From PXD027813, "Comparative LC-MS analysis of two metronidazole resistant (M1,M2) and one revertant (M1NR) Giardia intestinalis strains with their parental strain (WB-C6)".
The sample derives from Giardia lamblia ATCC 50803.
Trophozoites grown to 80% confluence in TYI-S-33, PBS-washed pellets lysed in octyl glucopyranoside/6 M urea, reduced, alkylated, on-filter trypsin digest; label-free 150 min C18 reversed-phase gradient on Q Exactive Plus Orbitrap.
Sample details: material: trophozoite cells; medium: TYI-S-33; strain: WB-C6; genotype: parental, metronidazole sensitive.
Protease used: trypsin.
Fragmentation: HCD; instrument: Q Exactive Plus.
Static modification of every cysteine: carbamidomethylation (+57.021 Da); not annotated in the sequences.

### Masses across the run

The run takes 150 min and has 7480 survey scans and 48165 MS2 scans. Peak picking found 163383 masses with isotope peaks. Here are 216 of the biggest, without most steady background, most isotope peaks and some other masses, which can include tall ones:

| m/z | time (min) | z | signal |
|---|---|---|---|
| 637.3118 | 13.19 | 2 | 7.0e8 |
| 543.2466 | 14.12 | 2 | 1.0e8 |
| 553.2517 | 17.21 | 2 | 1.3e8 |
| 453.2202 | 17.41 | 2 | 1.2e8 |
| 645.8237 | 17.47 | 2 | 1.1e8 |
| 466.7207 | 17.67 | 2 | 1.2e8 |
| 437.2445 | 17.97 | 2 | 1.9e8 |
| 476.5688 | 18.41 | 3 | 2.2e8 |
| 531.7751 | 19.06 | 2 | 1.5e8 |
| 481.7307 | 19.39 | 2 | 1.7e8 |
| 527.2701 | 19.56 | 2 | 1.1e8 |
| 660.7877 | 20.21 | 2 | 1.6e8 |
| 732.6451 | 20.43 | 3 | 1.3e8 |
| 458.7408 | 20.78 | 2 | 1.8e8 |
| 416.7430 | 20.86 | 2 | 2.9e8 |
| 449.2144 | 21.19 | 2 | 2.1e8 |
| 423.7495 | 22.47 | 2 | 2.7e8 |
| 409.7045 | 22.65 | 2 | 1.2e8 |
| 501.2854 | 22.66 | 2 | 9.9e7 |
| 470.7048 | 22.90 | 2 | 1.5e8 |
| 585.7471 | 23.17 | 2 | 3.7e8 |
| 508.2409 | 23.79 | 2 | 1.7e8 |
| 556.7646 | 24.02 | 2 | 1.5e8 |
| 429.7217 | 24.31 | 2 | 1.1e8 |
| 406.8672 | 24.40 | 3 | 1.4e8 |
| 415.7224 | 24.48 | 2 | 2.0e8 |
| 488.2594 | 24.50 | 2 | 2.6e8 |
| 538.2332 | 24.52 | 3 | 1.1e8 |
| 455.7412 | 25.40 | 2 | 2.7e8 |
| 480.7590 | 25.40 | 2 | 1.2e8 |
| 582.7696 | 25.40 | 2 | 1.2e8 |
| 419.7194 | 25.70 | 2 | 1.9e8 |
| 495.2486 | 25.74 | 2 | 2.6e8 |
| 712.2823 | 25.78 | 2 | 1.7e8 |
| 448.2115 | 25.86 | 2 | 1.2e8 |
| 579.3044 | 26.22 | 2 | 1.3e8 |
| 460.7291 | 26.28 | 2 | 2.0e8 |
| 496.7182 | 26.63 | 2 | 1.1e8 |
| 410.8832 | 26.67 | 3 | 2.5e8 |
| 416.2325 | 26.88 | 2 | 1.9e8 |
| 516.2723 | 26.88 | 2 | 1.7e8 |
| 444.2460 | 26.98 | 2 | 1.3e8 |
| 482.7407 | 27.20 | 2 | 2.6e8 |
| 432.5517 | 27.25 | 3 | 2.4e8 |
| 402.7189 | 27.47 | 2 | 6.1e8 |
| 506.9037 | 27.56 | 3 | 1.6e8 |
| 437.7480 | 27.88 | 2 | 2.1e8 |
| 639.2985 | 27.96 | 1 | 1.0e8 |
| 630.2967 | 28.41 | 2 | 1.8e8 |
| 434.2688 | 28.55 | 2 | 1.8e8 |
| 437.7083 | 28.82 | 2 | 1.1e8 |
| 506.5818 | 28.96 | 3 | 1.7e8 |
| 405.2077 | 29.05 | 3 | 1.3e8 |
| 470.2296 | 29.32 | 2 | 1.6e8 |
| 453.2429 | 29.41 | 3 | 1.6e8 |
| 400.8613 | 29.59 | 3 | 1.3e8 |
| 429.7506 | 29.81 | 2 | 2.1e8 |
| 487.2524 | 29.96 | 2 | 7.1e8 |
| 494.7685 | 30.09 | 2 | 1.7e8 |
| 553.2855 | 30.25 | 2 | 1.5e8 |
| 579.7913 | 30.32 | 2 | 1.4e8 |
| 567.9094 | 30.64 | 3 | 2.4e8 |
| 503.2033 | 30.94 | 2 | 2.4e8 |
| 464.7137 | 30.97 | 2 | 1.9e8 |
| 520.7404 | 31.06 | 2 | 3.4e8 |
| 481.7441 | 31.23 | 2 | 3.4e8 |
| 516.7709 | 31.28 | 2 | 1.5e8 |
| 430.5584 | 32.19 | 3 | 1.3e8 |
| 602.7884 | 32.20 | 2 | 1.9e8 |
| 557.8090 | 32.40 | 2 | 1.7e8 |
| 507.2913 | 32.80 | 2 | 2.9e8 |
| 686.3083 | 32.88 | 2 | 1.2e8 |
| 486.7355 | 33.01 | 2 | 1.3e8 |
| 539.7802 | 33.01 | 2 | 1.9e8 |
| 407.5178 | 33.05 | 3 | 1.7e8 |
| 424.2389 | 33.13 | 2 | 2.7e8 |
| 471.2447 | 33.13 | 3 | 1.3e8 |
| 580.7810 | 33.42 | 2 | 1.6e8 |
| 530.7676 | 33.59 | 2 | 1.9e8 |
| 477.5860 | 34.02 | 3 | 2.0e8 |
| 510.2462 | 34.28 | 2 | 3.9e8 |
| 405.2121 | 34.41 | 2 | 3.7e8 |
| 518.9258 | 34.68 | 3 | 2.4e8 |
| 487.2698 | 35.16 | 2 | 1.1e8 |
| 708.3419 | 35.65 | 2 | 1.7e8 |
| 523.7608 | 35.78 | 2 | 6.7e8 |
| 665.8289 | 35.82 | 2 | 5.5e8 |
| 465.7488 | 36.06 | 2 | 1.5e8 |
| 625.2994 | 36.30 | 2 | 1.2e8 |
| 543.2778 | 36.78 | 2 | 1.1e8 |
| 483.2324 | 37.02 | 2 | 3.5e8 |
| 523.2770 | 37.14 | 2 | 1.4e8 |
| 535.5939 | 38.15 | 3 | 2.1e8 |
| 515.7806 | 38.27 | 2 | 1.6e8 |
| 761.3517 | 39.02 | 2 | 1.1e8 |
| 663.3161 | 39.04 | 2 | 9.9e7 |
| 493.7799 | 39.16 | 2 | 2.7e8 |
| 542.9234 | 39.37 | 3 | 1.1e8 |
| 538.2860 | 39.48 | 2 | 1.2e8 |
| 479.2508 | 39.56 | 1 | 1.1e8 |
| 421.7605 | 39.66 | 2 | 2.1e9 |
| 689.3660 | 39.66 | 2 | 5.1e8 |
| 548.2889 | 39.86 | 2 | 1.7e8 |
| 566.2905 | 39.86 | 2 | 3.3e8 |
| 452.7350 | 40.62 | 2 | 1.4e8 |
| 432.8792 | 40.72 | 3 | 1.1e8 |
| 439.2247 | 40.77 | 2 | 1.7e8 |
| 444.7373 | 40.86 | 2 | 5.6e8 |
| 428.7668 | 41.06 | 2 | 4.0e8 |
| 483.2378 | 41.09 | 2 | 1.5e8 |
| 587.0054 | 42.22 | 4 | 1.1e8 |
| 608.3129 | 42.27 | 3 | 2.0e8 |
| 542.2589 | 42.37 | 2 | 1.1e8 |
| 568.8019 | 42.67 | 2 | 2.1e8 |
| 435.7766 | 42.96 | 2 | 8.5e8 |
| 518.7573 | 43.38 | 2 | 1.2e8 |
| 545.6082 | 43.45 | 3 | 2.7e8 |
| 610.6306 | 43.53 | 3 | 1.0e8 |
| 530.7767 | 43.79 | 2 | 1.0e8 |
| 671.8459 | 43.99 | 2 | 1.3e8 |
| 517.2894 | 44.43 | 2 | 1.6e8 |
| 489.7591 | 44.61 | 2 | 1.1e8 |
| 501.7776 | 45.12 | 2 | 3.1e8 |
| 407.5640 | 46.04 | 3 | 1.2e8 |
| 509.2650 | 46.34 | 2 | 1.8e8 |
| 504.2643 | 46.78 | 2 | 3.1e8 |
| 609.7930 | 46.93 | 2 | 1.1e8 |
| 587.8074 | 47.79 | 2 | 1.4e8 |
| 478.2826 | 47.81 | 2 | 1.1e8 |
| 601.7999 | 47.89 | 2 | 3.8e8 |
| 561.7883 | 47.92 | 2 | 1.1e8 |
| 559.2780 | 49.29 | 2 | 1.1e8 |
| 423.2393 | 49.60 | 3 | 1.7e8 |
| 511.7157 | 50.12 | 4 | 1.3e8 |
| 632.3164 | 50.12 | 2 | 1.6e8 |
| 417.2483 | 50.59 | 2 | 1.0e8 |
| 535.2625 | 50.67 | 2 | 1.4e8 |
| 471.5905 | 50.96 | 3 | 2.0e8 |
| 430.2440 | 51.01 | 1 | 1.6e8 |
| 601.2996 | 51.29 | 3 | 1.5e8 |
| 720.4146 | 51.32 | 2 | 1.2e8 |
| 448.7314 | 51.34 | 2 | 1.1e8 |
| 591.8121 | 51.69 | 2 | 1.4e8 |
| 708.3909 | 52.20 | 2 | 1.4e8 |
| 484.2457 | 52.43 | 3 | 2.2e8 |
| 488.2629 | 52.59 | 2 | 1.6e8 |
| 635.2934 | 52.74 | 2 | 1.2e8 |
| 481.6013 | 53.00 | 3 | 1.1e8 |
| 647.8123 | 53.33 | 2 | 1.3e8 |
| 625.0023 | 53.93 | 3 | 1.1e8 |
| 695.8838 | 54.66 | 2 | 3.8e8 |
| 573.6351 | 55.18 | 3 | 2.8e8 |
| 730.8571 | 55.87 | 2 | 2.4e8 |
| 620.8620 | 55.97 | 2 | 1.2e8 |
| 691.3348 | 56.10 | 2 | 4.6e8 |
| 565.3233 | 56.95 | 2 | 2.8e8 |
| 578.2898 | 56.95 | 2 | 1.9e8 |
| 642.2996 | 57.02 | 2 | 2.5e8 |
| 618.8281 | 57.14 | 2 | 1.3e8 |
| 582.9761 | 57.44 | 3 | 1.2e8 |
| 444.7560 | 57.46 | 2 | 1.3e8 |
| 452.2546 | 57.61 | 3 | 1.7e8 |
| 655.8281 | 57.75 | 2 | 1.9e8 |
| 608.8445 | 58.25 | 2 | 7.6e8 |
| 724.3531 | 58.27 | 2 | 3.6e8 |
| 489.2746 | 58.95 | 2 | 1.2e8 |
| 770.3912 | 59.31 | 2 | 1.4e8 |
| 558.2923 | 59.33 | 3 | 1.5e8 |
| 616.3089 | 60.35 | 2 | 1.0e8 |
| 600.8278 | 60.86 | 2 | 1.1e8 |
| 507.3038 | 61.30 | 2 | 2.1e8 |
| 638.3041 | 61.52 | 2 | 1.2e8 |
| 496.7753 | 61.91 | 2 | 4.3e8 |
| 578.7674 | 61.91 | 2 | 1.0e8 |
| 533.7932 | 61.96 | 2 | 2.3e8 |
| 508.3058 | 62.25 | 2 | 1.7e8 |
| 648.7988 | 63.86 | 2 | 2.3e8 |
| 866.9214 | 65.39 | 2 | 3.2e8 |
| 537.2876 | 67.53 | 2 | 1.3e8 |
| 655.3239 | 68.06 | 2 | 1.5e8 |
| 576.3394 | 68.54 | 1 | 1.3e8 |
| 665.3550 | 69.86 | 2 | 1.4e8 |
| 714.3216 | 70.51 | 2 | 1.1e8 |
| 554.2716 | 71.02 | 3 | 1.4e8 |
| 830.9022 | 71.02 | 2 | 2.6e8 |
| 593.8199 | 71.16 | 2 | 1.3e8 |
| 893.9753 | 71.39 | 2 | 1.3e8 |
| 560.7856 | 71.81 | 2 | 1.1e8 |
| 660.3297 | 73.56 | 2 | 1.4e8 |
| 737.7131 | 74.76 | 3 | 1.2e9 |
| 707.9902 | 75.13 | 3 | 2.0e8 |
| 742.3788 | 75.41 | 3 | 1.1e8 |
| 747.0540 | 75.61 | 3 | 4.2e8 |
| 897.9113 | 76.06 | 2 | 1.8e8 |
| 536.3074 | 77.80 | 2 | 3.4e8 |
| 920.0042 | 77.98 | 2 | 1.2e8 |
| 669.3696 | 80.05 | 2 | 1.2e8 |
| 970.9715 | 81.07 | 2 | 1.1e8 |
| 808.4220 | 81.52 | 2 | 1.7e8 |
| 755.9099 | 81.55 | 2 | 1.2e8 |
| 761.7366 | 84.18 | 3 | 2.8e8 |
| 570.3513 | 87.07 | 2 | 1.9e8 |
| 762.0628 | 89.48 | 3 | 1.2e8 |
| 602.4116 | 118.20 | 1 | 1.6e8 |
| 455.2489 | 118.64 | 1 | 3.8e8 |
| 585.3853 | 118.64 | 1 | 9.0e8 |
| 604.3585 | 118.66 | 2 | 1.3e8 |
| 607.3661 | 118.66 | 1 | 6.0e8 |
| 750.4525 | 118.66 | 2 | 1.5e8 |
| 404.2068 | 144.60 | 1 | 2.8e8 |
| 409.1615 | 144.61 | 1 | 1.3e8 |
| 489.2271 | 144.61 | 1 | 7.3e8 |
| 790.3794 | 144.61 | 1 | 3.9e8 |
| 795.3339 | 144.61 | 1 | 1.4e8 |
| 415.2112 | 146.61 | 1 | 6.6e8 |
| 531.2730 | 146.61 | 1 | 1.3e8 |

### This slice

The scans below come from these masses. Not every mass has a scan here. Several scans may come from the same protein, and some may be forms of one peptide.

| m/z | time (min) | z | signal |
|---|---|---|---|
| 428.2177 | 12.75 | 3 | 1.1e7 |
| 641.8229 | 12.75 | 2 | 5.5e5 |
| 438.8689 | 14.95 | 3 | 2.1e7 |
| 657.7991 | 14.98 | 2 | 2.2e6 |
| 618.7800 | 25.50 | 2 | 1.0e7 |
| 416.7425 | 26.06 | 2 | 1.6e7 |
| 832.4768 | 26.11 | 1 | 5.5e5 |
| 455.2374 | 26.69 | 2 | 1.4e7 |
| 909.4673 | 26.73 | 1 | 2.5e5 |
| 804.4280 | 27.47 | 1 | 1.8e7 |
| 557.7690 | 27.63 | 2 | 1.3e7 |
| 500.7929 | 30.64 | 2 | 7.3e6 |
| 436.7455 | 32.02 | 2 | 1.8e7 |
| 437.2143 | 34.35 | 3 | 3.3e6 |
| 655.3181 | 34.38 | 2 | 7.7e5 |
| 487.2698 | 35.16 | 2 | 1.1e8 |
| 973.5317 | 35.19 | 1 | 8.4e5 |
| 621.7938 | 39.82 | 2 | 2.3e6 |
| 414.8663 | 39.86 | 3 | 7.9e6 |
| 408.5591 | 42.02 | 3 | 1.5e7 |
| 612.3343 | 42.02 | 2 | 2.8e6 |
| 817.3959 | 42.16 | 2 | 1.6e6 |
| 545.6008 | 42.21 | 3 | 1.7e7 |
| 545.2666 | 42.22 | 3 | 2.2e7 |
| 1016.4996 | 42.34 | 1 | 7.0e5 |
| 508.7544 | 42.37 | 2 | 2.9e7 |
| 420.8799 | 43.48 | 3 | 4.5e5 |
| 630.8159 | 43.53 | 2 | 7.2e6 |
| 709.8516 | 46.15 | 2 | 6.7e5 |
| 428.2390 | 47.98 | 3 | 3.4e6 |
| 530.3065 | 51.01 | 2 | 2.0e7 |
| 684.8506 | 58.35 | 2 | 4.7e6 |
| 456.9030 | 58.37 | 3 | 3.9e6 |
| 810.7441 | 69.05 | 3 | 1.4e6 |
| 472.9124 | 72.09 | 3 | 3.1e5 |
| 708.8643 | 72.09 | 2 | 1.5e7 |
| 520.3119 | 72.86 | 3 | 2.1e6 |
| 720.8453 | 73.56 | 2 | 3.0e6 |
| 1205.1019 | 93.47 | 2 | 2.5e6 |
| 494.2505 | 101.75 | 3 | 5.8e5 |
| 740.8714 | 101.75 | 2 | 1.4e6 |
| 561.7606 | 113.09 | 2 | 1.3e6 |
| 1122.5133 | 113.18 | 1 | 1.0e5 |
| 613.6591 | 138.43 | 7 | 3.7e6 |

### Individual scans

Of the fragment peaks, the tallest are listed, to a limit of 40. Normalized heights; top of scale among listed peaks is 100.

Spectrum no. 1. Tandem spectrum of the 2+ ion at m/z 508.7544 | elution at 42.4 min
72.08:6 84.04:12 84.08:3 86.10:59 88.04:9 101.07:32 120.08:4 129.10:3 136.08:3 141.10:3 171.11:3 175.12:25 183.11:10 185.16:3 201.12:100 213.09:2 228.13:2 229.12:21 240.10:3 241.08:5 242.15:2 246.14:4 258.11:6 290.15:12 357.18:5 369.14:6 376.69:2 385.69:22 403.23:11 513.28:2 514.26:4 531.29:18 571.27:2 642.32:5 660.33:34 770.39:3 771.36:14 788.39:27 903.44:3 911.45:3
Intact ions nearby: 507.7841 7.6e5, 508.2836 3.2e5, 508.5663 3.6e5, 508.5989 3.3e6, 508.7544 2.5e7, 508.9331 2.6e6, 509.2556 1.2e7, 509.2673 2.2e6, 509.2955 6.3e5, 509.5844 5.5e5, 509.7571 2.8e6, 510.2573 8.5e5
Ion assignments:
- y1 +R, 175.12
- y2 +D, 290.15
- y3 +L, 403.23
- y4 +Q, 531.29
- y5 +E, 660.33
- y6 +Q, 788.39
- b2 +DL, 229.12
- b3 +Q, 357.18
- y4-H2O, 513.28
- y4-NH3, 514.26
- y5-H2O, 642.32
- y6-NH3, 771.36
- y6-H2O²⁺, 385.69
- a1, 88.04
- a2, 201.12
- internal QE-H2O, 240.10
- internal LQ, 242.15
- internal QE, 258.11
- immonium E-H2O, 84.04
- immonium L/I, 86.10
- immonium Q, 101.07
Rank 1: DLQEQLDR (very high)
Source protein: Uncharacterized protein (GL50803_0010167, A8B3P4)

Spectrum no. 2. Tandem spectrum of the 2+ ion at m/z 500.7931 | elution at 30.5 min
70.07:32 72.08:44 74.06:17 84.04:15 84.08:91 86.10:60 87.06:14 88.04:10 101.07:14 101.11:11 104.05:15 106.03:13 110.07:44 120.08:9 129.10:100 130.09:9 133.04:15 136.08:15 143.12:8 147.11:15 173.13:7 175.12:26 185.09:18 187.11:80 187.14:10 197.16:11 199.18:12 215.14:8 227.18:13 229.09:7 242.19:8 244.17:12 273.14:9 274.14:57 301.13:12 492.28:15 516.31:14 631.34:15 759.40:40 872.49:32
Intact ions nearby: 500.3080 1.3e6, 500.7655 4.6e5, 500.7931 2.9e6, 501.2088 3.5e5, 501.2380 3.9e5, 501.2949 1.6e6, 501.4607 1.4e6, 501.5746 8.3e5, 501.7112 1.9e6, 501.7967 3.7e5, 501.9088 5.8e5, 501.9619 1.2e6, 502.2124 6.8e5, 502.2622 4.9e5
Ion assignments:
- y1 +R, 175.12
- y4 +VIE, 516.31
- y5 +D, 631.34
- y6 +Q, 759.40
- y7 +L, 872.49
- b2 +KL, 242.19
- a1, 101.11
- precursor-NH3²⁺, 492.28
- immonium V, 72.08
- immonium E-H2O, 84.04
- immonium K-NH3, 84.08
- immonium L/I, 86.10
- immonium D, 88.04
- immonium Q, 101.07
Rank 1: KLQDVIER (very high)
Source protein: Uncharacterized protein (GL50803_0010167, A8B3P4)

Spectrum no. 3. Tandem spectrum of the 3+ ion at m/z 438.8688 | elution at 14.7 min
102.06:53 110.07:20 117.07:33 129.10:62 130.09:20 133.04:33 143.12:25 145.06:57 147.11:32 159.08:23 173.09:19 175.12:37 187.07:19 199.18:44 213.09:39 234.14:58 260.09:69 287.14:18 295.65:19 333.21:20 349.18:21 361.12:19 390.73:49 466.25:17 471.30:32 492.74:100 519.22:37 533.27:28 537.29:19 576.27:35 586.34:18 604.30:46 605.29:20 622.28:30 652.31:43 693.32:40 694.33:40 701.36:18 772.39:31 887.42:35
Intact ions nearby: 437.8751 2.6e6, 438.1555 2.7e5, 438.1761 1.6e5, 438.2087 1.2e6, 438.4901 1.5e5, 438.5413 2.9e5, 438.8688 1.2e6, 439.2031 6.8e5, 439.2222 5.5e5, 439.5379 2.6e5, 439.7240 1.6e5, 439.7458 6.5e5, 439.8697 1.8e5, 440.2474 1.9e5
Ion assignments:
- y1 +K, 147.11
- y4 +ARP, 471.30
- y5 +D, 586.34
- y6 +D, 701.36
- y7 +A, 772.39
- y8 +D, 887.42
- y9²⁺ +P, 492.74
- b2 +SG, 145.06
- b3 +D, 260.09
- y1-H2O, 129.10
- y1-NH3, 130.09
- a2, 117.07
Rank 1: SGDAPDADDARPK (very high)
Source protein: Uncharacterized protein (GL50803_0010167, A8B3P4)

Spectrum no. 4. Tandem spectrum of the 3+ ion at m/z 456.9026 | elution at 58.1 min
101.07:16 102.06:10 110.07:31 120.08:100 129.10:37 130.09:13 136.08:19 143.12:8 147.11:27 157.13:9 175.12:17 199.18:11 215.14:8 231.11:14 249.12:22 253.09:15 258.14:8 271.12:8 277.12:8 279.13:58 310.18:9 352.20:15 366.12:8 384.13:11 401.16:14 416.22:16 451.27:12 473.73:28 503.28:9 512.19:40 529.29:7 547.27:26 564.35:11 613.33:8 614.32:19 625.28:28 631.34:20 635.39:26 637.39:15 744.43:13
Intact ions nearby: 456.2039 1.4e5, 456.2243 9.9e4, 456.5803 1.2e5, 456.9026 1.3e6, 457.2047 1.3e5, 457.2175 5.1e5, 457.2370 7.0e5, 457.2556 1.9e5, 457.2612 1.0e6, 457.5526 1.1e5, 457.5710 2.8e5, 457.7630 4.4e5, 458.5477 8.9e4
Ion assignments:
- y1 +K, 147.11
- y4 +NLE, 503.28
- y5 +Q, 631.34
- y6 +L, 744.43
- b2 +HD, 253.09
- b3 +M, 384.13
- b4 +Q, 512.19
- b5 +L, 625.28
- y1-H2O, 129.10
- y1-NH3, 130.09
- y2-H2O, 258.14
- y5-H2O, 613.33
- y5-NH3, 614.32
- b3-H2O, 366.12
- immonium Q, 101.07
- immonium E, 102.06
- immonium H, 110.07
Rank 1: HDMQLLQNLEK (very high)
Source protein: Uncharacterized protein (GL50803_0010167, A8B3P4)

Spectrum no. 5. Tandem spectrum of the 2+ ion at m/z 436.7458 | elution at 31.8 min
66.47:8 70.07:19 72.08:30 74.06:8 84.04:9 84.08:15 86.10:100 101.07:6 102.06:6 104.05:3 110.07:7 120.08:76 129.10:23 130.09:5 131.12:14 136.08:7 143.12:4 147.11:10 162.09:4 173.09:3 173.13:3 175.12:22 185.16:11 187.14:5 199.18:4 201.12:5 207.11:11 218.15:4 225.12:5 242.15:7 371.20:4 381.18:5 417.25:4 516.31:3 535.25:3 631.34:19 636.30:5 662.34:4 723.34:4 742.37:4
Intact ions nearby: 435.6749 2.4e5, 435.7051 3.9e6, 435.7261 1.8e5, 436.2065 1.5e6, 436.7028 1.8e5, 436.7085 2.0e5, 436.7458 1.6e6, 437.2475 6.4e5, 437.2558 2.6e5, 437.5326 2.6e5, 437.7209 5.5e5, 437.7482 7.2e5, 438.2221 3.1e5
Against scan 2, this peptide measures about 128.09 Da lighter. Shared peaks include scan 2's y1, y4 and y5.
Ion assignments:
- y1 +R, 175.12
- y3 +IE, 417.25
- y4 +V, 516.31
- y5 +D, 631.34
- b2 +LQ, 242.15
- y6-NH3, 742.37
- y6-H2O²⁺, 371.20
- b2-NH3, 225.12
- immonium V, 72.08
- immonium E-H2O, 84.04
- immonium L/I, 86.10
- immonium Q, 101.07
- immonium E, 102.06
Rank 1: LQDVIER (moderate) / IQDVLER (very low)
Source protein: Uncharacterized protein (GL50803_0010167, A8B3P4)

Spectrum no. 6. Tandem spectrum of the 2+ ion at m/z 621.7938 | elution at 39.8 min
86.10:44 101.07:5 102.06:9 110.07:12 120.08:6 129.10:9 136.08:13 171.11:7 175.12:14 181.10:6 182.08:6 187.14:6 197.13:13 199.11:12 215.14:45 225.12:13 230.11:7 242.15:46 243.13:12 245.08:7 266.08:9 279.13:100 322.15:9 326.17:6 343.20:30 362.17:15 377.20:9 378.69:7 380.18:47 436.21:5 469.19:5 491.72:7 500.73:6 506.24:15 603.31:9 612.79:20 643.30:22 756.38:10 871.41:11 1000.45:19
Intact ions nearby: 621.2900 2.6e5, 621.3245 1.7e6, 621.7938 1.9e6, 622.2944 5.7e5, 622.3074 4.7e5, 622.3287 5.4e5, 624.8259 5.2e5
Ion assignments:
- y1 +R, 175.12
- y3 +AM, 377.20
- y4 +E, 506.24
- y5 +H, 643.30
- y5²⁺, 322.15
- y6 +L, 756.38
- y6²⁺, 378.69
- y7 +D, 871.41
- y7²⁺, 436.21
- y8 +E, 1000.45
- y8²⁺, 500.73
- b2 +EI, 243.13
- y8-H2O²⁺, 491.72
- b2-H2O, 225.12
- b4-H2O, 469.19
- a1, 102.06
- a2, 215.14
- precursor-H2O²⁺, 612.79
- internal ED, 245.08
- immonium L/I, 86.10
- immonium H, 110.07
Rank 1: EIEDLHEAMR (very high)
Source protein: Uncharacterized protein (GL50803_0010167, A8B3P4)

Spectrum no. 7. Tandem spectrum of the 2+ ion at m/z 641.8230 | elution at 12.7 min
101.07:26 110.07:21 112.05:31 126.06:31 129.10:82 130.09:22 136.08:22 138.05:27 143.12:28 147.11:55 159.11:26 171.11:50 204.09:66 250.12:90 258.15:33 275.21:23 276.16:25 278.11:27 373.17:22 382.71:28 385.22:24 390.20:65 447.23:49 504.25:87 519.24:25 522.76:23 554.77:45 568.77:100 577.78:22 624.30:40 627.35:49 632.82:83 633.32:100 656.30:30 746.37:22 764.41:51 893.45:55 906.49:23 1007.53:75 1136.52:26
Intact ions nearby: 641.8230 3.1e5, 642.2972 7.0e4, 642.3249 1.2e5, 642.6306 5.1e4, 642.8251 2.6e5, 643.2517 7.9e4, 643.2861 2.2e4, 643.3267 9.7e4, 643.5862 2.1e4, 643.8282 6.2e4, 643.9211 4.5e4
Ion assignments:
- y1 +K, 147.11
- y2 +E, 276.16
- y3 +N, 390.20
- y4 +E, 519.24
- y5 +H, 656.30
- b3 +LRD, 385.22
- b5 +LE, 627.35
- b6 +H, 764.41
- b6²⁺, 382.71
- b7 +E, 893.45
- b7²⁺, 447.23
- b8²⁺ +N, 504.25
- b9 +E, 1136.52
- b9²⁺, 568.77
- y1-H2O, 129.10
- y1-NH3, 130.09
- y2-H2O, 258.15
- y3-NH3, 373.17
- precursor-H2O²⁺, 632.82
- precursor-NH3²⁺, 633.32
- immonium H, 110.07
Rank 1: LRDLEHENEK (very high)
Source protein: Uncharacterized protein (GL50803_0010167, A8B3P4)

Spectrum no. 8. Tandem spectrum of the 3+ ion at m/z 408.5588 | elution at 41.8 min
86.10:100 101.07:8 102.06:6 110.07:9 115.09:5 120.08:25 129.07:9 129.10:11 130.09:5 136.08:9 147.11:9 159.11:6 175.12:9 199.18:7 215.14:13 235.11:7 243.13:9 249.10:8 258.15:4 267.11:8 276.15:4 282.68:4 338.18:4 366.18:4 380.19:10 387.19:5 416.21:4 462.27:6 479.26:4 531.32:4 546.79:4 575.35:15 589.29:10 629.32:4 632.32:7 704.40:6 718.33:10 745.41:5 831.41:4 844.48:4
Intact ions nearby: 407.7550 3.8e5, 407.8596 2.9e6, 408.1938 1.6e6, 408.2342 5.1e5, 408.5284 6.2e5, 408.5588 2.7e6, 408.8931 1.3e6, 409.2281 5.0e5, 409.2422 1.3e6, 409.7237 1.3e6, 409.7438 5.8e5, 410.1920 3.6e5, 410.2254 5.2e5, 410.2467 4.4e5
Ion assignments:
- y1 +K, 147.11
- y2 +E, 276.15
- y5 +DLQ, 632.32
- y6 +L, 745.41
- y7 +V, 844.48
- b2 +IE, 243.13
- b3 +H, 380.19
- b4 +V, 479.26
- y1-H2O, 129.10
- y1-NH3, 130.09
- y2-H2O, 258.15
- y3-NH3, 387.19
- y9-H2O²⁺, 546.79
- a2, 215.14
- internal EH-H2O, 249.10
- internal EH, 267.11
- internal EHV, 366.18
- immonium L/I, 86.10
- immonium Q, 101.07
- immonium E, 102.06
- immonium H, 110.07
Rank 1: IEHVLDLQEK (very high)
Source protein: Uncharacterized protein (GL50803_0010167, A8B3P4)

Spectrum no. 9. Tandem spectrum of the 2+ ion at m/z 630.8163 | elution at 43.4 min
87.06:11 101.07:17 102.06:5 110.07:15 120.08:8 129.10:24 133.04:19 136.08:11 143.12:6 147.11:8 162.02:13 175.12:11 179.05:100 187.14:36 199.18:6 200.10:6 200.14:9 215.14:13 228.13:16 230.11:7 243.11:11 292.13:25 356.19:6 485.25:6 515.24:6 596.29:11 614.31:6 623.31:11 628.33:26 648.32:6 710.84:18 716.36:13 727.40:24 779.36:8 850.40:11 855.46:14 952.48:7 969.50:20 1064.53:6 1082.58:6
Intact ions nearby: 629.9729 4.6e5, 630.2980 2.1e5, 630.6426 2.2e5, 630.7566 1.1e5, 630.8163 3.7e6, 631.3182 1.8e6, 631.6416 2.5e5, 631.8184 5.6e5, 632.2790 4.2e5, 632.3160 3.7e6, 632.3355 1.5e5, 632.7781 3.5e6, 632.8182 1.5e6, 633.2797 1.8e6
Ion assignments:
- y1 +C, 179.05
- y2 +L, 292.13
- b4, 515.24
- b5 +I, 628.33
- b6 +V, 727.40
- b7 +Q, 855.46
- b8 +N, 969.50
- b8²⁺, 485.25
- b9 +L, 1082.58
- b8-NH3, 952.48
- internal VQ-CO, 200.14
- internal VQ, 228.13
- internal QN, 243.11
- internal QNL, 356.19
- immonium N, 87.06
- immonium Q, 101.07
- immonium E, 102.06
- immonium C(cam), 133.04
Rank 1: KQEEIVQNLC (very high)
Source protein: Uncharacterized protein (GL50803_0010167, A8B3P4)

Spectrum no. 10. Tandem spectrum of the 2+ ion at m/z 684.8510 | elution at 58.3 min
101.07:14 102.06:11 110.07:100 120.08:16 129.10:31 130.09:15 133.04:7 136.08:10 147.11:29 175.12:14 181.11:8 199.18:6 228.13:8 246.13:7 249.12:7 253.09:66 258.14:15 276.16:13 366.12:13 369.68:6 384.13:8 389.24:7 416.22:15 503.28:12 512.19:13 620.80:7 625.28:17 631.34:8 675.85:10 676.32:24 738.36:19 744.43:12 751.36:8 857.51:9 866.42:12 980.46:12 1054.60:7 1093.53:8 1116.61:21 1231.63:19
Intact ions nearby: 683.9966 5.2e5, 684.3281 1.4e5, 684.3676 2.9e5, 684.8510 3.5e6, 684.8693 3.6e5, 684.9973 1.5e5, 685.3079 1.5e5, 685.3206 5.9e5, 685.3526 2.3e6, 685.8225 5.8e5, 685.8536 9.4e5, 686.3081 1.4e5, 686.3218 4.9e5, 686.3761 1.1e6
Same neutral mass as scan 4, at another charge and at about the same time. Shared peaks include scan 4's b2, b3, b4, b5, y1, y4, y5 and y6.
Ion assignments:
- y1 +K, 147.11
- y2 +E, 276.16
- y3 +L, 389.24
- y4 +N, 503.28
- y5 +Q, 631.34
- y6 +L, 744.43
- y7 +L, 857.51
- y9 +MQ, 1116.61
- y10 +D, 1231.63
- b2 +HD, 253.09
- b3 +M, 384.13
- b4 +Q, 512.19
- b5 +L, 625.28
- b6 +L, 738.36
- b6²⁺, 369.68
- b7 +Q, 866.42
- b8 +N, 980.46
- y1-H2O, 129.10
- y1-NH3, 130.09
- y2-H2O, 258.14
- b3-H2O, 366.12
- precursor-H2O²⁺, 675.85
- internal NL, 228.13
- immonium Q, 101.07
- immonium E, 102.06
- immonium H, 110.07
Rank 1: HDMQLLQNLEK (very high)
Source protein: Uncharacterized protein (GL50803_0010167, A8B3P4)

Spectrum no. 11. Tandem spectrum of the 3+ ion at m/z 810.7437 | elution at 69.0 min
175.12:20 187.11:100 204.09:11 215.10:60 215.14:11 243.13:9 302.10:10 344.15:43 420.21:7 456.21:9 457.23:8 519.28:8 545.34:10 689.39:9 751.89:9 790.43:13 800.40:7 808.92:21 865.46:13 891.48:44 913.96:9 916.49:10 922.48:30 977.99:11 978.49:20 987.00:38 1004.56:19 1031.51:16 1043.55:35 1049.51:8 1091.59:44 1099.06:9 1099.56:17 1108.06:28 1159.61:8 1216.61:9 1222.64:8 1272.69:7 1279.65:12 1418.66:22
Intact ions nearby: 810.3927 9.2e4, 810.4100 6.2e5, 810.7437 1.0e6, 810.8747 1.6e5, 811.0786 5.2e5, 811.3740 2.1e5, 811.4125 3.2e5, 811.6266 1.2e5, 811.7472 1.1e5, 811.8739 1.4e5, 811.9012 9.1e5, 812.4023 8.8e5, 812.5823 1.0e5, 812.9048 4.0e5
Ion assignments:
- y1 +R, 175.12
- y4 +EIK, 545.34
- y7 +QQD, 916.49
- y8 +D, 1031.51
- y9 +K, 1159.61
- y10 +L, 1272.69
- y12²⁺ +TE, 751.89
- y13²⁺ +N, 808.92
- y14²⁺ +L, 865.46
- y15²⁺ +N, 922.48
- y16²⁺ +E, 987.00
- y17²⁺ +L, 1043.55
- y18²⁺ +E, 1108.06
- b2 +DV, 215.10
- b3 +E, 344.15
- b4 +L, 457.23
- y13-NH3²⁺, 800.40
- y15-NH3²⁺, 913.96
- y16-H2O²⁺, 977.99
- y16-NH3²⁺, 978.49
- y18-H2O²⁺, 1099.06
- y18-NH3²⁺, 1099.56
- a2, 187.11
- internal EL, 243.13
Rank 1: DVELENLNTELKDQQDEIKR at M+1 (very high)
Source protein: Uncharacterized protein (GL50803_0010167, A8B3P4)

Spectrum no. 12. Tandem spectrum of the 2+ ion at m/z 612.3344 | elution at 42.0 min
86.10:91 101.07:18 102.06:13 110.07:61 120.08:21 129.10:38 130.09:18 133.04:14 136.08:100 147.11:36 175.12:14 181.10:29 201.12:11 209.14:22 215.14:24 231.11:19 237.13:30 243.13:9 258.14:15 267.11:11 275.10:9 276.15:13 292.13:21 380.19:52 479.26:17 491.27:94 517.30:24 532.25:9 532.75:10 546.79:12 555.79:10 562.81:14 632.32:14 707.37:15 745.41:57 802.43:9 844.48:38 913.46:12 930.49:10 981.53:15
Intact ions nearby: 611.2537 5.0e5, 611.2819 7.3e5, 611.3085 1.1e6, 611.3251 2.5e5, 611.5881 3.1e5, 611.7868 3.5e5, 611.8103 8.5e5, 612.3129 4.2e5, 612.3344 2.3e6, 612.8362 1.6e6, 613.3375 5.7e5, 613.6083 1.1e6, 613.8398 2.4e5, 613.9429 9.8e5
The same neutral mass as scan 8, at another charge and at about the same time. The peaks in common include that scan's b2, b3, b4, y1, y2, y5, y6 and y7.
Ion assignments:
- y1 +K, 147.11
- y2 +E, 276.15
- y4 +LQ, 517.30
- y5 +D, 632.32
- y6 +L, 745.41
- y7 +V, 844.48
- y8 +H, 981.53
- y8²⁺, 491.27
- y9²⁺ +E, 555.79
- b2 +IE, 243.13
- b3 +H, 380.19
- b4 +V, 479.26
- b6 +LD, 707.37
- y1-H2O, 129.10
- y1-NH3, 130.09
- y2-H2O, 258.14
- y9-H2O²⁺, 546.79
- a2, 215.14
- internal HV-CO, 209.14
- internal HV, 237.13
- internal EH, 267.11
- immonium L/I, 86.10
- immonium Q, 101.07
- immonium E, 102.06
- immonium H, 110.07
Rank 1: IEHVLDLQEK (very high)
Source protein: Uncharacterized protein (GL50803_0010167, A8B3P4)

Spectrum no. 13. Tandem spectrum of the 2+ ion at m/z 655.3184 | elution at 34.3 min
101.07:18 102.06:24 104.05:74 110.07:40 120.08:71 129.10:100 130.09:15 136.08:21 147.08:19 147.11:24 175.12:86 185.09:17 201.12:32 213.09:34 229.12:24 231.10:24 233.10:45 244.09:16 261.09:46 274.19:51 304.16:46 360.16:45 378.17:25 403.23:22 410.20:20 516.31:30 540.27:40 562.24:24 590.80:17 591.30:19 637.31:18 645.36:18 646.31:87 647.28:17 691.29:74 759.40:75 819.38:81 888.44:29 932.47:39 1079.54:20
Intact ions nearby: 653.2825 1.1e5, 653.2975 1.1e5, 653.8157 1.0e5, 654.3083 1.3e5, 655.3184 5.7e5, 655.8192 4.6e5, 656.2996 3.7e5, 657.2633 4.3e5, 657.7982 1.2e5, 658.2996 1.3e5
Ion assignments:
- y1 +R, 175.12
- y2 +E, 304.16
- y4 +EE, 562.24
- y5 +E, 691.29
- y6 +K, 819.38
- y6²⁺, 410.20
- y7 +L, 932.47
- y8 +F, 1079.54
- y8²⁺, 540.27
- y9²⁺ +T, 590.80
- b2 +ET, 231.10
- b3 +F, 378.17
- b2-H2O, 213.09
- b3-H2O, 360.16
- a1, 102.06
- precursor-H2O²⁺, 646.31
- immonium F, 120.08
Rank 1: ETFLKEEEER (very high)
Source protein: Uncharacterized protein (GL50803_0010167, A8B3P4)

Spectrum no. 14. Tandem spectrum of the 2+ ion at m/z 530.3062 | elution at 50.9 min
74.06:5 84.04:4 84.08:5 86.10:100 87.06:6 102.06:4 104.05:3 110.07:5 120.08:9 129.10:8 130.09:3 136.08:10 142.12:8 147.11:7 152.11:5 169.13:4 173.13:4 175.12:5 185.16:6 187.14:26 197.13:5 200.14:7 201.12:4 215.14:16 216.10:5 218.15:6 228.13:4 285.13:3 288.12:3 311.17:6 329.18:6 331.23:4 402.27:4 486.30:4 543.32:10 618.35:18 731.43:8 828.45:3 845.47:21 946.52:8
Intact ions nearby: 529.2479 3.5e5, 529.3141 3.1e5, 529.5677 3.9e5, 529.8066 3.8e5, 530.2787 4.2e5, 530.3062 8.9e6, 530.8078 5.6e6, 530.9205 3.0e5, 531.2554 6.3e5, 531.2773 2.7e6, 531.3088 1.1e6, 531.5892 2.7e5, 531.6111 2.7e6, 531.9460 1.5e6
Ion assignments:
- y1 +K, 147.11
- y2 +A, 218.15
- y3 +L, 331.23
- y4 +A, 402.27
- y6 +SE, 618.35
- y7 +L, 731.43
- y8 +N, 845.47
- y9 +T, 946.52
- b2 +LT, 215.14
- b3 +N, 329.18
- y1-H2O, 129.10
- y1-NH3, 130.09
- y2-H2O, 200.14
- y2-NH3, 201.12
- y8-NH3, 828.45
- b2-H2O, 197.13
- b3-H2O, 311.17
- a2, 187.14
- internal TN, 216.10
- internal NL, 228.13
- internal SEA, 288.12
- immonium T, 74.06
- immonium E-H2O, 84.04
- immonium K-NH3, 84.08
- immonium L/I, 86.10
- immonium N, 87.06
- immonium E, 102.06
Rank 1: LTNLSEALAK (very high)
Source protein: Uncharacterized protein (GL50803_0010167, A8B3P4)

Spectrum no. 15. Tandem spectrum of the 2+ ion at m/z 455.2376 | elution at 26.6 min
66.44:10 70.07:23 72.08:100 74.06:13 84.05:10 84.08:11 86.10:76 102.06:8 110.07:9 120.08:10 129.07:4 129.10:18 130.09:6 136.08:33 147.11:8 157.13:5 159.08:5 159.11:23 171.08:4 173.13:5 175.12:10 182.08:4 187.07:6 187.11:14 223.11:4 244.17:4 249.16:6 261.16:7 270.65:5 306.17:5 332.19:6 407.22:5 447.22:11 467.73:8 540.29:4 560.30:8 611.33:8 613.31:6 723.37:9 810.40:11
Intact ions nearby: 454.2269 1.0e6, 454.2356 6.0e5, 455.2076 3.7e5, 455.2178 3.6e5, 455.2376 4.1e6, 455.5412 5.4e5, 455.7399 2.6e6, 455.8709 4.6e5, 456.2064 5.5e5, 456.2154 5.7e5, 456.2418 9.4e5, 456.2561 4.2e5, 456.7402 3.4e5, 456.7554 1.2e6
Ion assignments:
- y1 +K, 147.11
- y2 +N, 261.16
- y3 +A, 332.19
- y4 +D, 447.22
- y5 +I, 560.30
- y6 +Y, 723.37
- y7 +S, 810.40
- b2 +VS, 187.11
- y1-H2O, 129.10
- y1-NH3, 130.09
- a2, 159.11
- internal DA-CO, 159.08
- internal DA, 187.07
- immonium V, 72.08
- immonium K-NH3, 84.08
- immonium L/I, 86.10
- immonium Y, 136.08
Rank 1: VSYIDANK (very high)
Source protein: Uncharacterized protein (GL50803_0010167, A8B3P4)

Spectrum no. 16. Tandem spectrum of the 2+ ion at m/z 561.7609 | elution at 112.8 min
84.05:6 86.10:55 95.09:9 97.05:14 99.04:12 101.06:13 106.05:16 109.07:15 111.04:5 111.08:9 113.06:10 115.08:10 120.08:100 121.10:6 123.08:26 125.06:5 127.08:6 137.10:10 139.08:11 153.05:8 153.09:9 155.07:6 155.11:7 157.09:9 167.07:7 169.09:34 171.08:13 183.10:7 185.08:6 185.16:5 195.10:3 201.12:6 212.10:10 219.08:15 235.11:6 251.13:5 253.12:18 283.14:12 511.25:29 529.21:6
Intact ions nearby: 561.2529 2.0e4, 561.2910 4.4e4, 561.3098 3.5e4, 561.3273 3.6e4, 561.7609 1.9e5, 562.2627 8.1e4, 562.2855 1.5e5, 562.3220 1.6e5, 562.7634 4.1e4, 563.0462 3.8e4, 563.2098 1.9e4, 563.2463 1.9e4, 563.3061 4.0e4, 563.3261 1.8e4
Ion assignments:
- y1 +S, 106.05
- y2 +F, 253.12
- b5, 529.21
- y2-H2O, 235.11
- a2, 219.08
- internal PNA, 283.14
- internal PNALD, 511.25
- immonium L/I, 86.10
- immonium F, 120.08
Rank 1: DMPNALDIFS (high)
Source protein: Uncharacterized protein (GL50803_0010167, A8B3P4)

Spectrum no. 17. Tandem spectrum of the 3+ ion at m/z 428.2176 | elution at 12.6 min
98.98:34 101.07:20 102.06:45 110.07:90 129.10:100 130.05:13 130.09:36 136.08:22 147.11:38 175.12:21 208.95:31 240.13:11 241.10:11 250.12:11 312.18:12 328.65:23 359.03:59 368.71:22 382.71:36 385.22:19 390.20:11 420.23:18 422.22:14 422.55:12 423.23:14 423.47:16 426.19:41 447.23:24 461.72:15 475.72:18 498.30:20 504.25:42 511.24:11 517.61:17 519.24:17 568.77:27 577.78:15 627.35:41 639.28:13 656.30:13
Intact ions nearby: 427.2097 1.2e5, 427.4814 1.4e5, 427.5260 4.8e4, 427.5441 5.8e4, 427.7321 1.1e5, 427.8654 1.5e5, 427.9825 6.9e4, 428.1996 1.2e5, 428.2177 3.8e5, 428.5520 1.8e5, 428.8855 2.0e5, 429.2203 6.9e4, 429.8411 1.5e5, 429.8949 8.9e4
The same neutral mass as scan 7, at another charge and at about the same time. Recurring here: scan 7's b6²⁺, b7²⁺, b8²⁺, b9²⁺, y1, y3, y4 and y5.
Ion assignments:
- y1 +K, 147.11
- y3 +NE, 390.20
- y4 +E, 519.24
- y5 +H, 656.30
- y5²⁺, 328.65
- b3 +LRD, 385.22
- b4 +L, 498.30
- b5 +E, 627.35
- b6²⁺ +H, 382.71
- b7²⁺ +E, 447.23
- b8²⁺ +N, 504.25
- b9²⁺ +E, 568.77
- y1-H2O, 129.10
- y1-NH3, 130.09
- precursor-H2O³⁺, 422.22
- precursor-NH3³⁺, 422.55
- immonium E, 102.06
- immonium H, 110.07
Rank 1: LRDLEHENEK (very high)
Source protein: Uncharacterized protein (GL50803_0010167, A8B3P4)

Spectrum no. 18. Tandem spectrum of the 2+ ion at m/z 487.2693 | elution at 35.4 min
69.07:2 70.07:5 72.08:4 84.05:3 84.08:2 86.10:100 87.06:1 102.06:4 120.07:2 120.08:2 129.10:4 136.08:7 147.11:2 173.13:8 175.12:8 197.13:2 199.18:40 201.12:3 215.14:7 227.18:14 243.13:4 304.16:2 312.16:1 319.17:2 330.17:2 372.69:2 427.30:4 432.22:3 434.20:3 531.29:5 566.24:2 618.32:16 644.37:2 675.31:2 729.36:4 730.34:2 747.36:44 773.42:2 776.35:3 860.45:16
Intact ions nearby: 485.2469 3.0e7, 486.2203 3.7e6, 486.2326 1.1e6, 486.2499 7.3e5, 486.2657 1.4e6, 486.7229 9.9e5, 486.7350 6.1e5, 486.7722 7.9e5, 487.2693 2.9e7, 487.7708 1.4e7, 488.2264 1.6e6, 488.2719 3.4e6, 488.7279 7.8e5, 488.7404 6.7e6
Ion assignments:
- y1 +R, 175.12
- y2 +E, 304.16
- y4 +NL, 531.29
- y5 +S, 618.32
- y6 +E, 747.36
- y7 +L, 860.45
- b2 +IL, 227.18
- y6-H2O, 729.36
- y6-NH3, 730.34
- a2, 199.18
- internal LE-CO, 215.14
- internal LE, 243.13
- internal LES-H2O, 312.16
- internal LES, 330.17
- immonium E-H2O, 84.05
- immonium L/I, 86.10
- immonium N, 87.06
- immonium E, 102.06
Rank 1: ILESNLER (high)

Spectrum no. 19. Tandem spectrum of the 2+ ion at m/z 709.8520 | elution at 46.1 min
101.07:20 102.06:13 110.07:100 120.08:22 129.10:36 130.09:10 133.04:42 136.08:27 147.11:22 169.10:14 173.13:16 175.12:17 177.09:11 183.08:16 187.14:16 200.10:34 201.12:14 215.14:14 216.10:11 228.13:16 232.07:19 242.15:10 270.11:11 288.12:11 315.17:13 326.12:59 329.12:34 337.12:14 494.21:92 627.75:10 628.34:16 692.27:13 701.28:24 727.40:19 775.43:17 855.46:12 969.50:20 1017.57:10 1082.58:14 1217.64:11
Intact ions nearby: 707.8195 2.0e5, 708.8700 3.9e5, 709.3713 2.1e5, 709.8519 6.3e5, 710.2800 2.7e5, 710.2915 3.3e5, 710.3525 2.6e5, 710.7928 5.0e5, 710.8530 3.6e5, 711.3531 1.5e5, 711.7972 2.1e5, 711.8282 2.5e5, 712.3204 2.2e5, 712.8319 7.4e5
Compared with scan 9, this peptide measures about 158.07 Da heavier. Recurring here: that scan's b5, b6, b7, b8 and b9. Moved by the same mass: scan 9's y1 to 337.12 (y3 here).
Ion assignments:
- y2 +AS, 177.09
- y3 +C, 337.12
- b5, 628.34
- b6 +V, 727.40
- b7 +Q, 855.46
- b8 +N, 969.50
- b9 +L, 1082.58
- immonium Q, 101.07
- immonium E, 102.06
- immonium C(cam), 133.04
Rank 1: KQEEIVQNLCAS (high)
Source protein: Uncharacterized protein (GL50803_0010167, A8B3P4)

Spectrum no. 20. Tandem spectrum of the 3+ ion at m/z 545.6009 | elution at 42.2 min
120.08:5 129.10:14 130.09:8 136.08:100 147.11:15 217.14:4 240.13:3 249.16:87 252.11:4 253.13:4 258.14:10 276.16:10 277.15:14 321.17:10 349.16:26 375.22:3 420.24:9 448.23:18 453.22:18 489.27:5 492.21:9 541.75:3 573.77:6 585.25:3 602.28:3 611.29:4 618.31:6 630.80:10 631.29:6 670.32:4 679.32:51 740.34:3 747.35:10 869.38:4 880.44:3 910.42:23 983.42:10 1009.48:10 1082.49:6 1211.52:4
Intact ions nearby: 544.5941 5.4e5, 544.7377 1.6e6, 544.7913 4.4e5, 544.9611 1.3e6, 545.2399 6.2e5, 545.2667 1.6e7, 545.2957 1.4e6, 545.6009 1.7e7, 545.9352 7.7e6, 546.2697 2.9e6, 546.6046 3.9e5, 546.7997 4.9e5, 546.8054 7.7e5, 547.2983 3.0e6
Ion assignments:
- y1 +K, 147.11
- y2 +E, 276.16
- y3 +V, 375.22
- y4 +N, 489.27
- y5 +E, 618.31
- y6 +E, 747.35
- y7 +Y, 910.42
- y8 +V, 1009.48
- y9²⁺ +H, 573.77
- y10²⁺ +G, 602.28
- y11²⁺ +G, 630.80
- y12²⁺ +P, 679.32
- y12³⁺, 453.22
- b2 +YL, 277.15
- y1-H2O, 129.10
- y1-NH3, 130.09
- y2-H2O, 258.14
- y12-H2O²⁺, 670.32
- a2, 249.16
- internal GGH, 252.11
- internal PGGH, 349.16
- internal PGGHV, 448.23
- internal PGGHVY, 611.29
- immonium Y, 136.08
Rank 1: YLPGGHVYEENVEK at M+1 (very high)
Source protein: Uncharacterized protein (GL50803_0010167, A8B3P4)

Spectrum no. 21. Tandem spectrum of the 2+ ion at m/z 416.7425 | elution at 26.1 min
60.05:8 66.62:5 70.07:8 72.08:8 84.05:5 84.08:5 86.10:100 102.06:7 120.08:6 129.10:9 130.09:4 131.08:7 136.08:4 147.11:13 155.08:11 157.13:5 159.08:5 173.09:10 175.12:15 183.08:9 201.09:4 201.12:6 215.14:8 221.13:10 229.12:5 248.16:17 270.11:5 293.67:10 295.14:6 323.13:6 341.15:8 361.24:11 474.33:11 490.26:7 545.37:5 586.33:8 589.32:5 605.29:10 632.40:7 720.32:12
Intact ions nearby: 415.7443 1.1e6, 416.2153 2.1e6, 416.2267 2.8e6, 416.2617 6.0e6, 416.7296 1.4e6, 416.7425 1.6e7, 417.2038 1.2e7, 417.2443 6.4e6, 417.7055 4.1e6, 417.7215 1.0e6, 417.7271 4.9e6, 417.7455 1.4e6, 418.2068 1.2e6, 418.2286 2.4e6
Ion assignments:
- y1 +K, 147.11
- y2 +T, 248.16
- y3 +L, 361.24
- y4 +L, 474.33
- y5 +A, 545.37
- y6 +S, 632.40
- b2 +EA, 201.09
- y1-H2O, 129.10
- y1-NH3, 130.09
- b2-H2O, 183.08
- b3-H2O, 270.11
- b4-H2O, 341.15
- a1, 102.06
- a2, 173.09
- internal AS-CO, 131.08
- internal AS, 159.08
- internal LT, 215.14
- immonium S, 60.05
- immonium E-H2O, 84.05
- immonium K-NH3, 84.08
- immonium L/I, 86.10
Rank 1: EASALLTK (very high)
Source protein: Uncharacterized protein (GL50803_0010167, A8B3P4)

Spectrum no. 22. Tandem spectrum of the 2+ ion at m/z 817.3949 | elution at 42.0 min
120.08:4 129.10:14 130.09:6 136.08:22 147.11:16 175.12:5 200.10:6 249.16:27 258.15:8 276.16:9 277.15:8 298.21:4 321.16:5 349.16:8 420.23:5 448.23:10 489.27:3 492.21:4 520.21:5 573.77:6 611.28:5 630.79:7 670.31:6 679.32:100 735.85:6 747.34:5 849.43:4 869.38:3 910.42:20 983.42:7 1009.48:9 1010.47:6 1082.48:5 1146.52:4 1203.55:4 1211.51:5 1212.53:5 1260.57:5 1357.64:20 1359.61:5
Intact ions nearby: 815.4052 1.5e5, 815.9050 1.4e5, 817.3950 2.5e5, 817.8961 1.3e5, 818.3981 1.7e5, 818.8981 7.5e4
Ion assignments:
- y1 +K, 147.11
- y2 +E, 276.16
- y4 +NV, 489.27
- y7 +YEE, 910.42
- y8 +V, 1009.48
- y9 +H, 1146.52
- y9²⁺, 573.77
- y10 +G, 1203.55
- y11 +G, 1260.57
- y11²⁺, 630.79
- y12 +P, 1357.64
- y12²⁺, 679.32
- y13²⁺ +L, 735.85
- b2 +YL, 277.15
- y1-H2O, 129.10
- y1-NH3, 130.09
- y2-H2O, 258.15
- y12-H2O²⁺, 670.31
- a2, 249.16
- internal PGGH, 349.16
- internal PGGHV, 448.23
- immonium Y, 136.08
Rank 1: YLPGGHVYEENVEK (very high)
Source protein: Uncharacterized protein (GL50803_0010167, A8B3P4)

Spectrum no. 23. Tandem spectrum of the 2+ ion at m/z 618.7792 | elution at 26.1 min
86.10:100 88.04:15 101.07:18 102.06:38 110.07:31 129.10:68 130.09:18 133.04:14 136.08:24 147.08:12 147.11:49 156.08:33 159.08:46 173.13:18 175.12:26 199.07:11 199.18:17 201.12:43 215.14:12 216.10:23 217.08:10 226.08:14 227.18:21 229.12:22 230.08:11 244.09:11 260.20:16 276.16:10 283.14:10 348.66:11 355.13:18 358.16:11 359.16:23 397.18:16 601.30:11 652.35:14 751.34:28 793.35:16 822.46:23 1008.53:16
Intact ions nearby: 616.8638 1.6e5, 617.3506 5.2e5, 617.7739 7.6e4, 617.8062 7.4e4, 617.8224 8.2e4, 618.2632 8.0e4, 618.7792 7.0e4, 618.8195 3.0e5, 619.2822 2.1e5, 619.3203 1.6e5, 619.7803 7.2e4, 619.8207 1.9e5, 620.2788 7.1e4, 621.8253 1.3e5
Ion assignments:
- y1 +K, 147.11
- y7, 751.34
- b2 +EN, 244.09
- y1-H2O, 129.10
- y1-NH3, 130.09
- y2-NH3, 201.12
- b2-H2O, 226.08
- b3-H2O, 355.13
- a1, 102.06
- a2, 216.10
- immonium L/I, 86.10
Rank 1: ENEINNMSSAK (high)
Source protein: Uncharacterized protein (GL50803_0010167, A8B3P4)

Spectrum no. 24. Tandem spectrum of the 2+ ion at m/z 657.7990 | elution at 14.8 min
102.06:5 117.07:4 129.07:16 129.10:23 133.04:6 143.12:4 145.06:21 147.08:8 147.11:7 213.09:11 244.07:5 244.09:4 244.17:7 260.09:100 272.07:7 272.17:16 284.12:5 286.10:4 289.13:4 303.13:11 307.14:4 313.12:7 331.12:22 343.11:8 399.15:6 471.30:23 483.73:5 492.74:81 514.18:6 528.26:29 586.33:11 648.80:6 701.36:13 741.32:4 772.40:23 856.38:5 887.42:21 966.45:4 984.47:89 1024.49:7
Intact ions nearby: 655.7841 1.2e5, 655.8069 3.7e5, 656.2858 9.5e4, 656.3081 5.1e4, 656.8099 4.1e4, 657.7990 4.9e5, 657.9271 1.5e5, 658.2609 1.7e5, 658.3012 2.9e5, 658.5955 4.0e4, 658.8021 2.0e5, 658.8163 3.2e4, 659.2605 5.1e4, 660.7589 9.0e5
The same neutral mass as scan 3, in a different charge state and at about the same time. Shared peaks include scan 3's b3, y1, y4, y5, y6, y7, y8 and y9²⁺.
Ion assignments:
- y1 +K, 147.11
- y2 +P, 244.17
- y4 +AR, 471.30
- y5 +D, 586.33
- y6 +D, 701.36
- y7 +A, 772.40
- y8 +D, 887.42
- y9 +P, 984.47
- y9²⁺, 492.74
- y10²⁺ +A, 528.26
- b2 +SG, 145.06
- b3 +D, 260.09
- b4 +A, 331.12
- y1-H2O, 129.10
- y9-H2O²⁺, 483.73
- b4-H2O, 313.12
- a2, 117.07
- a4, 303.13
- precursor-H2O²⁺, 648.80
- internal PD, 213.09
- internal GDA, 244.09
- internal DAP, 284.12
- internal DAPD, 399.15
- internal PDADD, 514.18
Rank 1: SGDAPDADDARPK (very high)
Source protein: Uncharacterized protein (GL50803_0010167, A8B3P4)

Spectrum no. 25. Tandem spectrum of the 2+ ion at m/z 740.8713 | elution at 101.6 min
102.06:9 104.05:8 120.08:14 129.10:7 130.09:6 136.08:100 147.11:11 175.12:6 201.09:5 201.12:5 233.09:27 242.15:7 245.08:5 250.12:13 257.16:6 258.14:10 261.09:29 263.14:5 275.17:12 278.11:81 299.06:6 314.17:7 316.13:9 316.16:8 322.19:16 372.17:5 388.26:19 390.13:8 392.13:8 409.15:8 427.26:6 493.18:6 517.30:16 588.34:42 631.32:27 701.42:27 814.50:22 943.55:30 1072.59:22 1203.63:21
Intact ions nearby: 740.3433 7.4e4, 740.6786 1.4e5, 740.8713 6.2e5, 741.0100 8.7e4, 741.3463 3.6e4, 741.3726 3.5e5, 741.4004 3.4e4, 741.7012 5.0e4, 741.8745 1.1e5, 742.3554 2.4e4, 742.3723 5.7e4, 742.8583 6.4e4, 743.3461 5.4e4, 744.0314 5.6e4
Ion assignments:
- y1 +K, 147.11
- y2 +Q, 275.17
- y3 +L, 388.26
- y4 +E, 517.30
- y5 +A, 588.34
- y6 +I, 701.42
- y7 +L, 814.50
- y8 +E, 943.55
- y9 +E, 1072.59
- y10 +M, 1203.63
- b2 +YN, 278.11
- b3 +M, 409.15
- y1-H2O, 129.10
- y1-NH3, 130.09
- y2-H2O, 257.16
- y2-NH3, 258.14
- b2-NH3, 261.09
- b3-NH3, 392.13
- a2, 250.12
- internal AE, 201.09
- internal LQ, 242.15
- internal IAE, 314.17
- internal EEL, 372.17
- internal MEE, 390.13
- internal ELIA, 427.26
- immonium E, 102.06
- immonium M, 104.05
- immonium Y, 136.08
Rank 1: YNMEELIAELQK (very high)
Source protein: Uncharacterized protein (GL50803_0010167, A8B3P4)

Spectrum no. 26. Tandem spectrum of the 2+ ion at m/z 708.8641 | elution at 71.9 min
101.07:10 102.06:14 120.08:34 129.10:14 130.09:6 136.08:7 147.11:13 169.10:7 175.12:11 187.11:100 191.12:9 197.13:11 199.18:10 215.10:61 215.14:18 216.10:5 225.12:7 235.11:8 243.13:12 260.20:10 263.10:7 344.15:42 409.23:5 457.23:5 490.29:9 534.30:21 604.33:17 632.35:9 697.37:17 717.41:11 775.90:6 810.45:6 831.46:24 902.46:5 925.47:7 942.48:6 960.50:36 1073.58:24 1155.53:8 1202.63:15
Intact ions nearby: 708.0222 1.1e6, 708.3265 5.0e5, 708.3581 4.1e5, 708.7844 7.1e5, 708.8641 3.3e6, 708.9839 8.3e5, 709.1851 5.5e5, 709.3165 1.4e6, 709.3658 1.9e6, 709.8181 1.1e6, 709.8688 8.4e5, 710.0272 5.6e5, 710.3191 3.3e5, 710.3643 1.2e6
Ion assignments:
- y1 +K, 147.11
- y2 +L, 260.20
- y4 +TE, 490.29
- y5 +N, 604.33
- y6 +L, 717.41
- y7 +N, 831.46
- y8 +E, 960.50
- y9 +L, 1073.58
- y10 +E, 1202.63
- b2 +DV, 215.10
- b3 +E, 344.15
- b4 +L, 457.23
- y1-H2O, 129.10
- y1-NH3, 130.09
- y8-H2O, 942.48
- a2, 187.11
- internal EL-CO, 215.14
- internal EL-H2O, 225.12
- internal EL, 243.13
- immonium E, 102.06
Rank 1: DVELENLNTELK (very high)
Source protein: Uncharacterized protein (GL50803_0010167, A8B3P4)
Likely also present: FDDDDIYPVYR, charge 2, m/z 709.32; its peaks: y1 175.12, b2 263.10, y4 534.30, y5 697.37, y6 810.45, y7 925.47, y9 1155.53

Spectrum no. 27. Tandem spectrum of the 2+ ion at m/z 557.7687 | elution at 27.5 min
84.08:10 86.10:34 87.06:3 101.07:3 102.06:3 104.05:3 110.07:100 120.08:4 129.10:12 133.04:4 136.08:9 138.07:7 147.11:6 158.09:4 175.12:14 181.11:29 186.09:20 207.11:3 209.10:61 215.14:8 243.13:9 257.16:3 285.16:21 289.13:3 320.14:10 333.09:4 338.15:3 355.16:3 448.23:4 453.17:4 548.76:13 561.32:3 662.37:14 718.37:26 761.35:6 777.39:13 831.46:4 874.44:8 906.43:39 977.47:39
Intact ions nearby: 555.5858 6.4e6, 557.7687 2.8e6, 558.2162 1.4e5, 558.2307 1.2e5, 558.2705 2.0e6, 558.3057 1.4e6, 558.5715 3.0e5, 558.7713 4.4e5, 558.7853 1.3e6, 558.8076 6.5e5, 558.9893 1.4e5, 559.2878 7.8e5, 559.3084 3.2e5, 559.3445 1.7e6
Ion assignments:
- y1 +R, 175.12
- y4 +AAM, 448.23
- y5 +I, 561.32
- y6 +T, 662.37
- y7 +D, 777.39
- y8 +E, 906.43
- y9 +A, 977.47
- b2 +HA, 209.10
- b3 +E, 338.15
- b4 +D, 453.17
- y1-NH3, 158.09
- y2-NH3, 289.13
- b3-H2O, 320.14
- a2, 181.11
- precursor-H2O²⁺, 548.76
- internal TI, 215.14
- immonium L/I, 86.10
- immonium E, 102.06
- immonium M, 104.05
- immonium H, 110.07
Rank 1: HAEDTIAAMR (very high)
Source protein: Uncharacterized protein (GL50803_0010167, A8B3P4)

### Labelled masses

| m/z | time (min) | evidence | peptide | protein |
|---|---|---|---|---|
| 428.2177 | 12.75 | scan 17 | LRDLEHENEK | Uncharacterized protein (A8B3P4) |
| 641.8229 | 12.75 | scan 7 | LRDLEHENEK | Uncharacterized protein (A8B3P4) |
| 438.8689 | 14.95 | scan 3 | SGDAPDADDARPK | Uncharacterized protein (A8B3P4) |
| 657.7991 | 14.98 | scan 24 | SGDAPDADDARPK | Uncharacterized protein (A8B3P4) |
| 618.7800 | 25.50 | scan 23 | ENEINNMSSAK | Uncharacterized protein (A8B3P4) |
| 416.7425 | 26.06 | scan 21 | EASALLTK | Uncharacterized protein (A8B3P4) |
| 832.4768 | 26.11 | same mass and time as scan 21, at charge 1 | EASALLTK | Uncharacterized protein (A8B3P4) |
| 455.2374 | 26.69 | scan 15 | VSYIDANK | Uncharacterized protein (A8B3P4) |
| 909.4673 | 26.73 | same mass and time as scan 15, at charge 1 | VSYIDANK | Uncharacterized protein (A8B3P4) |
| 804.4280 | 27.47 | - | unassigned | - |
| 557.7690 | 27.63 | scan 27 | HAEDTIAAMR | Uncharacterized protein (A8B3P4) |
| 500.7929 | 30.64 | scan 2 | KLQDVIER | Uncharacterized protein (A8B3P4) |
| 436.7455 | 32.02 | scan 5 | LQDVIER (I or L uncertain) | Uncharacterized protein (A8B3P4) |
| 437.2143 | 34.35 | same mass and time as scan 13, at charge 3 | ETFLKEEEER | Uncharacterized protein (A8B3P4) |
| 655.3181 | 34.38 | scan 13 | ETFLKEEEER | Uncharacterized protein (A8B3P4) |
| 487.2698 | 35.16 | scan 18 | ILESNLER | - |
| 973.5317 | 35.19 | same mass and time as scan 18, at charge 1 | ILESNLER | - |
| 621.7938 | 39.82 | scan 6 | EIEDLHEAMR | Uncharacterized protein (A8B3P4) |
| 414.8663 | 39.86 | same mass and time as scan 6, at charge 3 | EIEDLHEAMR | Uncharacterized protein (A8B3P4) |
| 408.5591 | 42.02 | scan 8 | IEHVLDLQEK | Uncharacterized protein (A8B3P4) |
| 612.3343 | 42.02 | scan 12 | IEHVLDLQEK | Uncharacterized protein (A8B3P4) |
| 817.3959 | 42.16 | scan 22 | YLPGGHVYEENVEK | Uncharacterized protein (A8B3P4) |
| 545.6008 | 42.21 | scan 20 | YLPGGHVYEENVEK at M+1 | Uncharacterized protein (A8B3P4) |
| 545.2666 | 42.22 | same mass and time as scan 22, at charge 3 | YLPGGHVYEENVEK | Uncharacterized protein (A8B3P4) |
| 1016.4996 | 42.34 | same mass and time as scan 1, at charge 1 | DLQEQLDR | Uncharacterized protein (A8B3P4) |
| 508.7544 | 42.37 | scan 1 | DLQEQLDR | Uncharacterized protein (A8B3P4) |
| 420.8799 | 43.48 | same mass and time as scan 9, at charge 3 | KQEEIVQNLC | Uncharacterized protein (A8B3P4) |
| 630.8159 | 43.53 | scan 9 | KQEEIVQNLC | Uncharacterized protein (A8B3P4) |
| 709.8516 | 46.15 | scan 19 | KQEEIVQNLCAS | Uncharacterized protein (A8B3P4) |
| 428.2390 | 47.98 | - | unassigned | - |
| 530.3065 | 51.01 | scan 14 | LTNLSEALAK | Uncharacterized protein (A8B3P4) |
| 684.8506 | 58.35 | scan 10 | HDMQLLQNLEK | Uncharacterized protein (A8B3P4) |
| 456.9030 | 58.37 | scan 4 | HDMQLLQNLEK | Uncharacterized protein (A8B3P4) |
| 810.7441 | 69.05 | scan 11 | DVELENLNTELKDQQDEIKR at M+1 | Uncharacterized protein (A8B3P4) |
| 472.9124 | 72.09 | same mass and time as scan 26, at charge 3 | DVELENLNTELK | Uncharacterized protein (A8B3P4) |
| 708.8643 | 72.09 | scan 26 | DVELENLNTELK | Uncharacterized protein (A8B3P4) |
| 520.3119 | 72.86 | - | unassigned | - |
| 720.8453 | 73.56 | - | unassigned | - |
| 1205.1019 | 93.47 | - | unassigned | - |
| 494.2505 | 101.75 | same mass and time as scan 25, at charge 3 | YNMEELIAELQK | Uncharacterized protein (A8B3P4) |
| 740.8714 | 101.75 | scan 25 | YNMEELIAELQK | Uncharacterized protein (A8B3P4) |
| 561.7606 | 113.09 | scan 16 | DMPNALDIFS | Uncharacterized protein (A8B3P4) |
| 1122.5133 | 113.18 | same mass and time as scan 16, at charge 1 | DMPNALDIFS | Uncharacterized protein (A8B3P4) |
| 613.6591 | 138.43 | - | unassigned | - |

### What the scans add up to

- Scans 1, 2, 3, 4, 5, 6, 7, 8, 9, 10, 11, 12, 13, 14, 15, 16, 17, 19, 20, 21, 22, 23, 24, 25, 26 and 27: 21 peptides of Uncharacterized protein (GL50803_0010167, A8B3P4). These scans cover residues 757-766, 830-839, 842-866, 881-900, 915-922, 925-946, 961-985, 1035-1042, 1058-1068, 1071-1080, 1089-1098, 1116-1125, 1142-1149, 1159-1166 and 1181-1190 of its 1190 residues.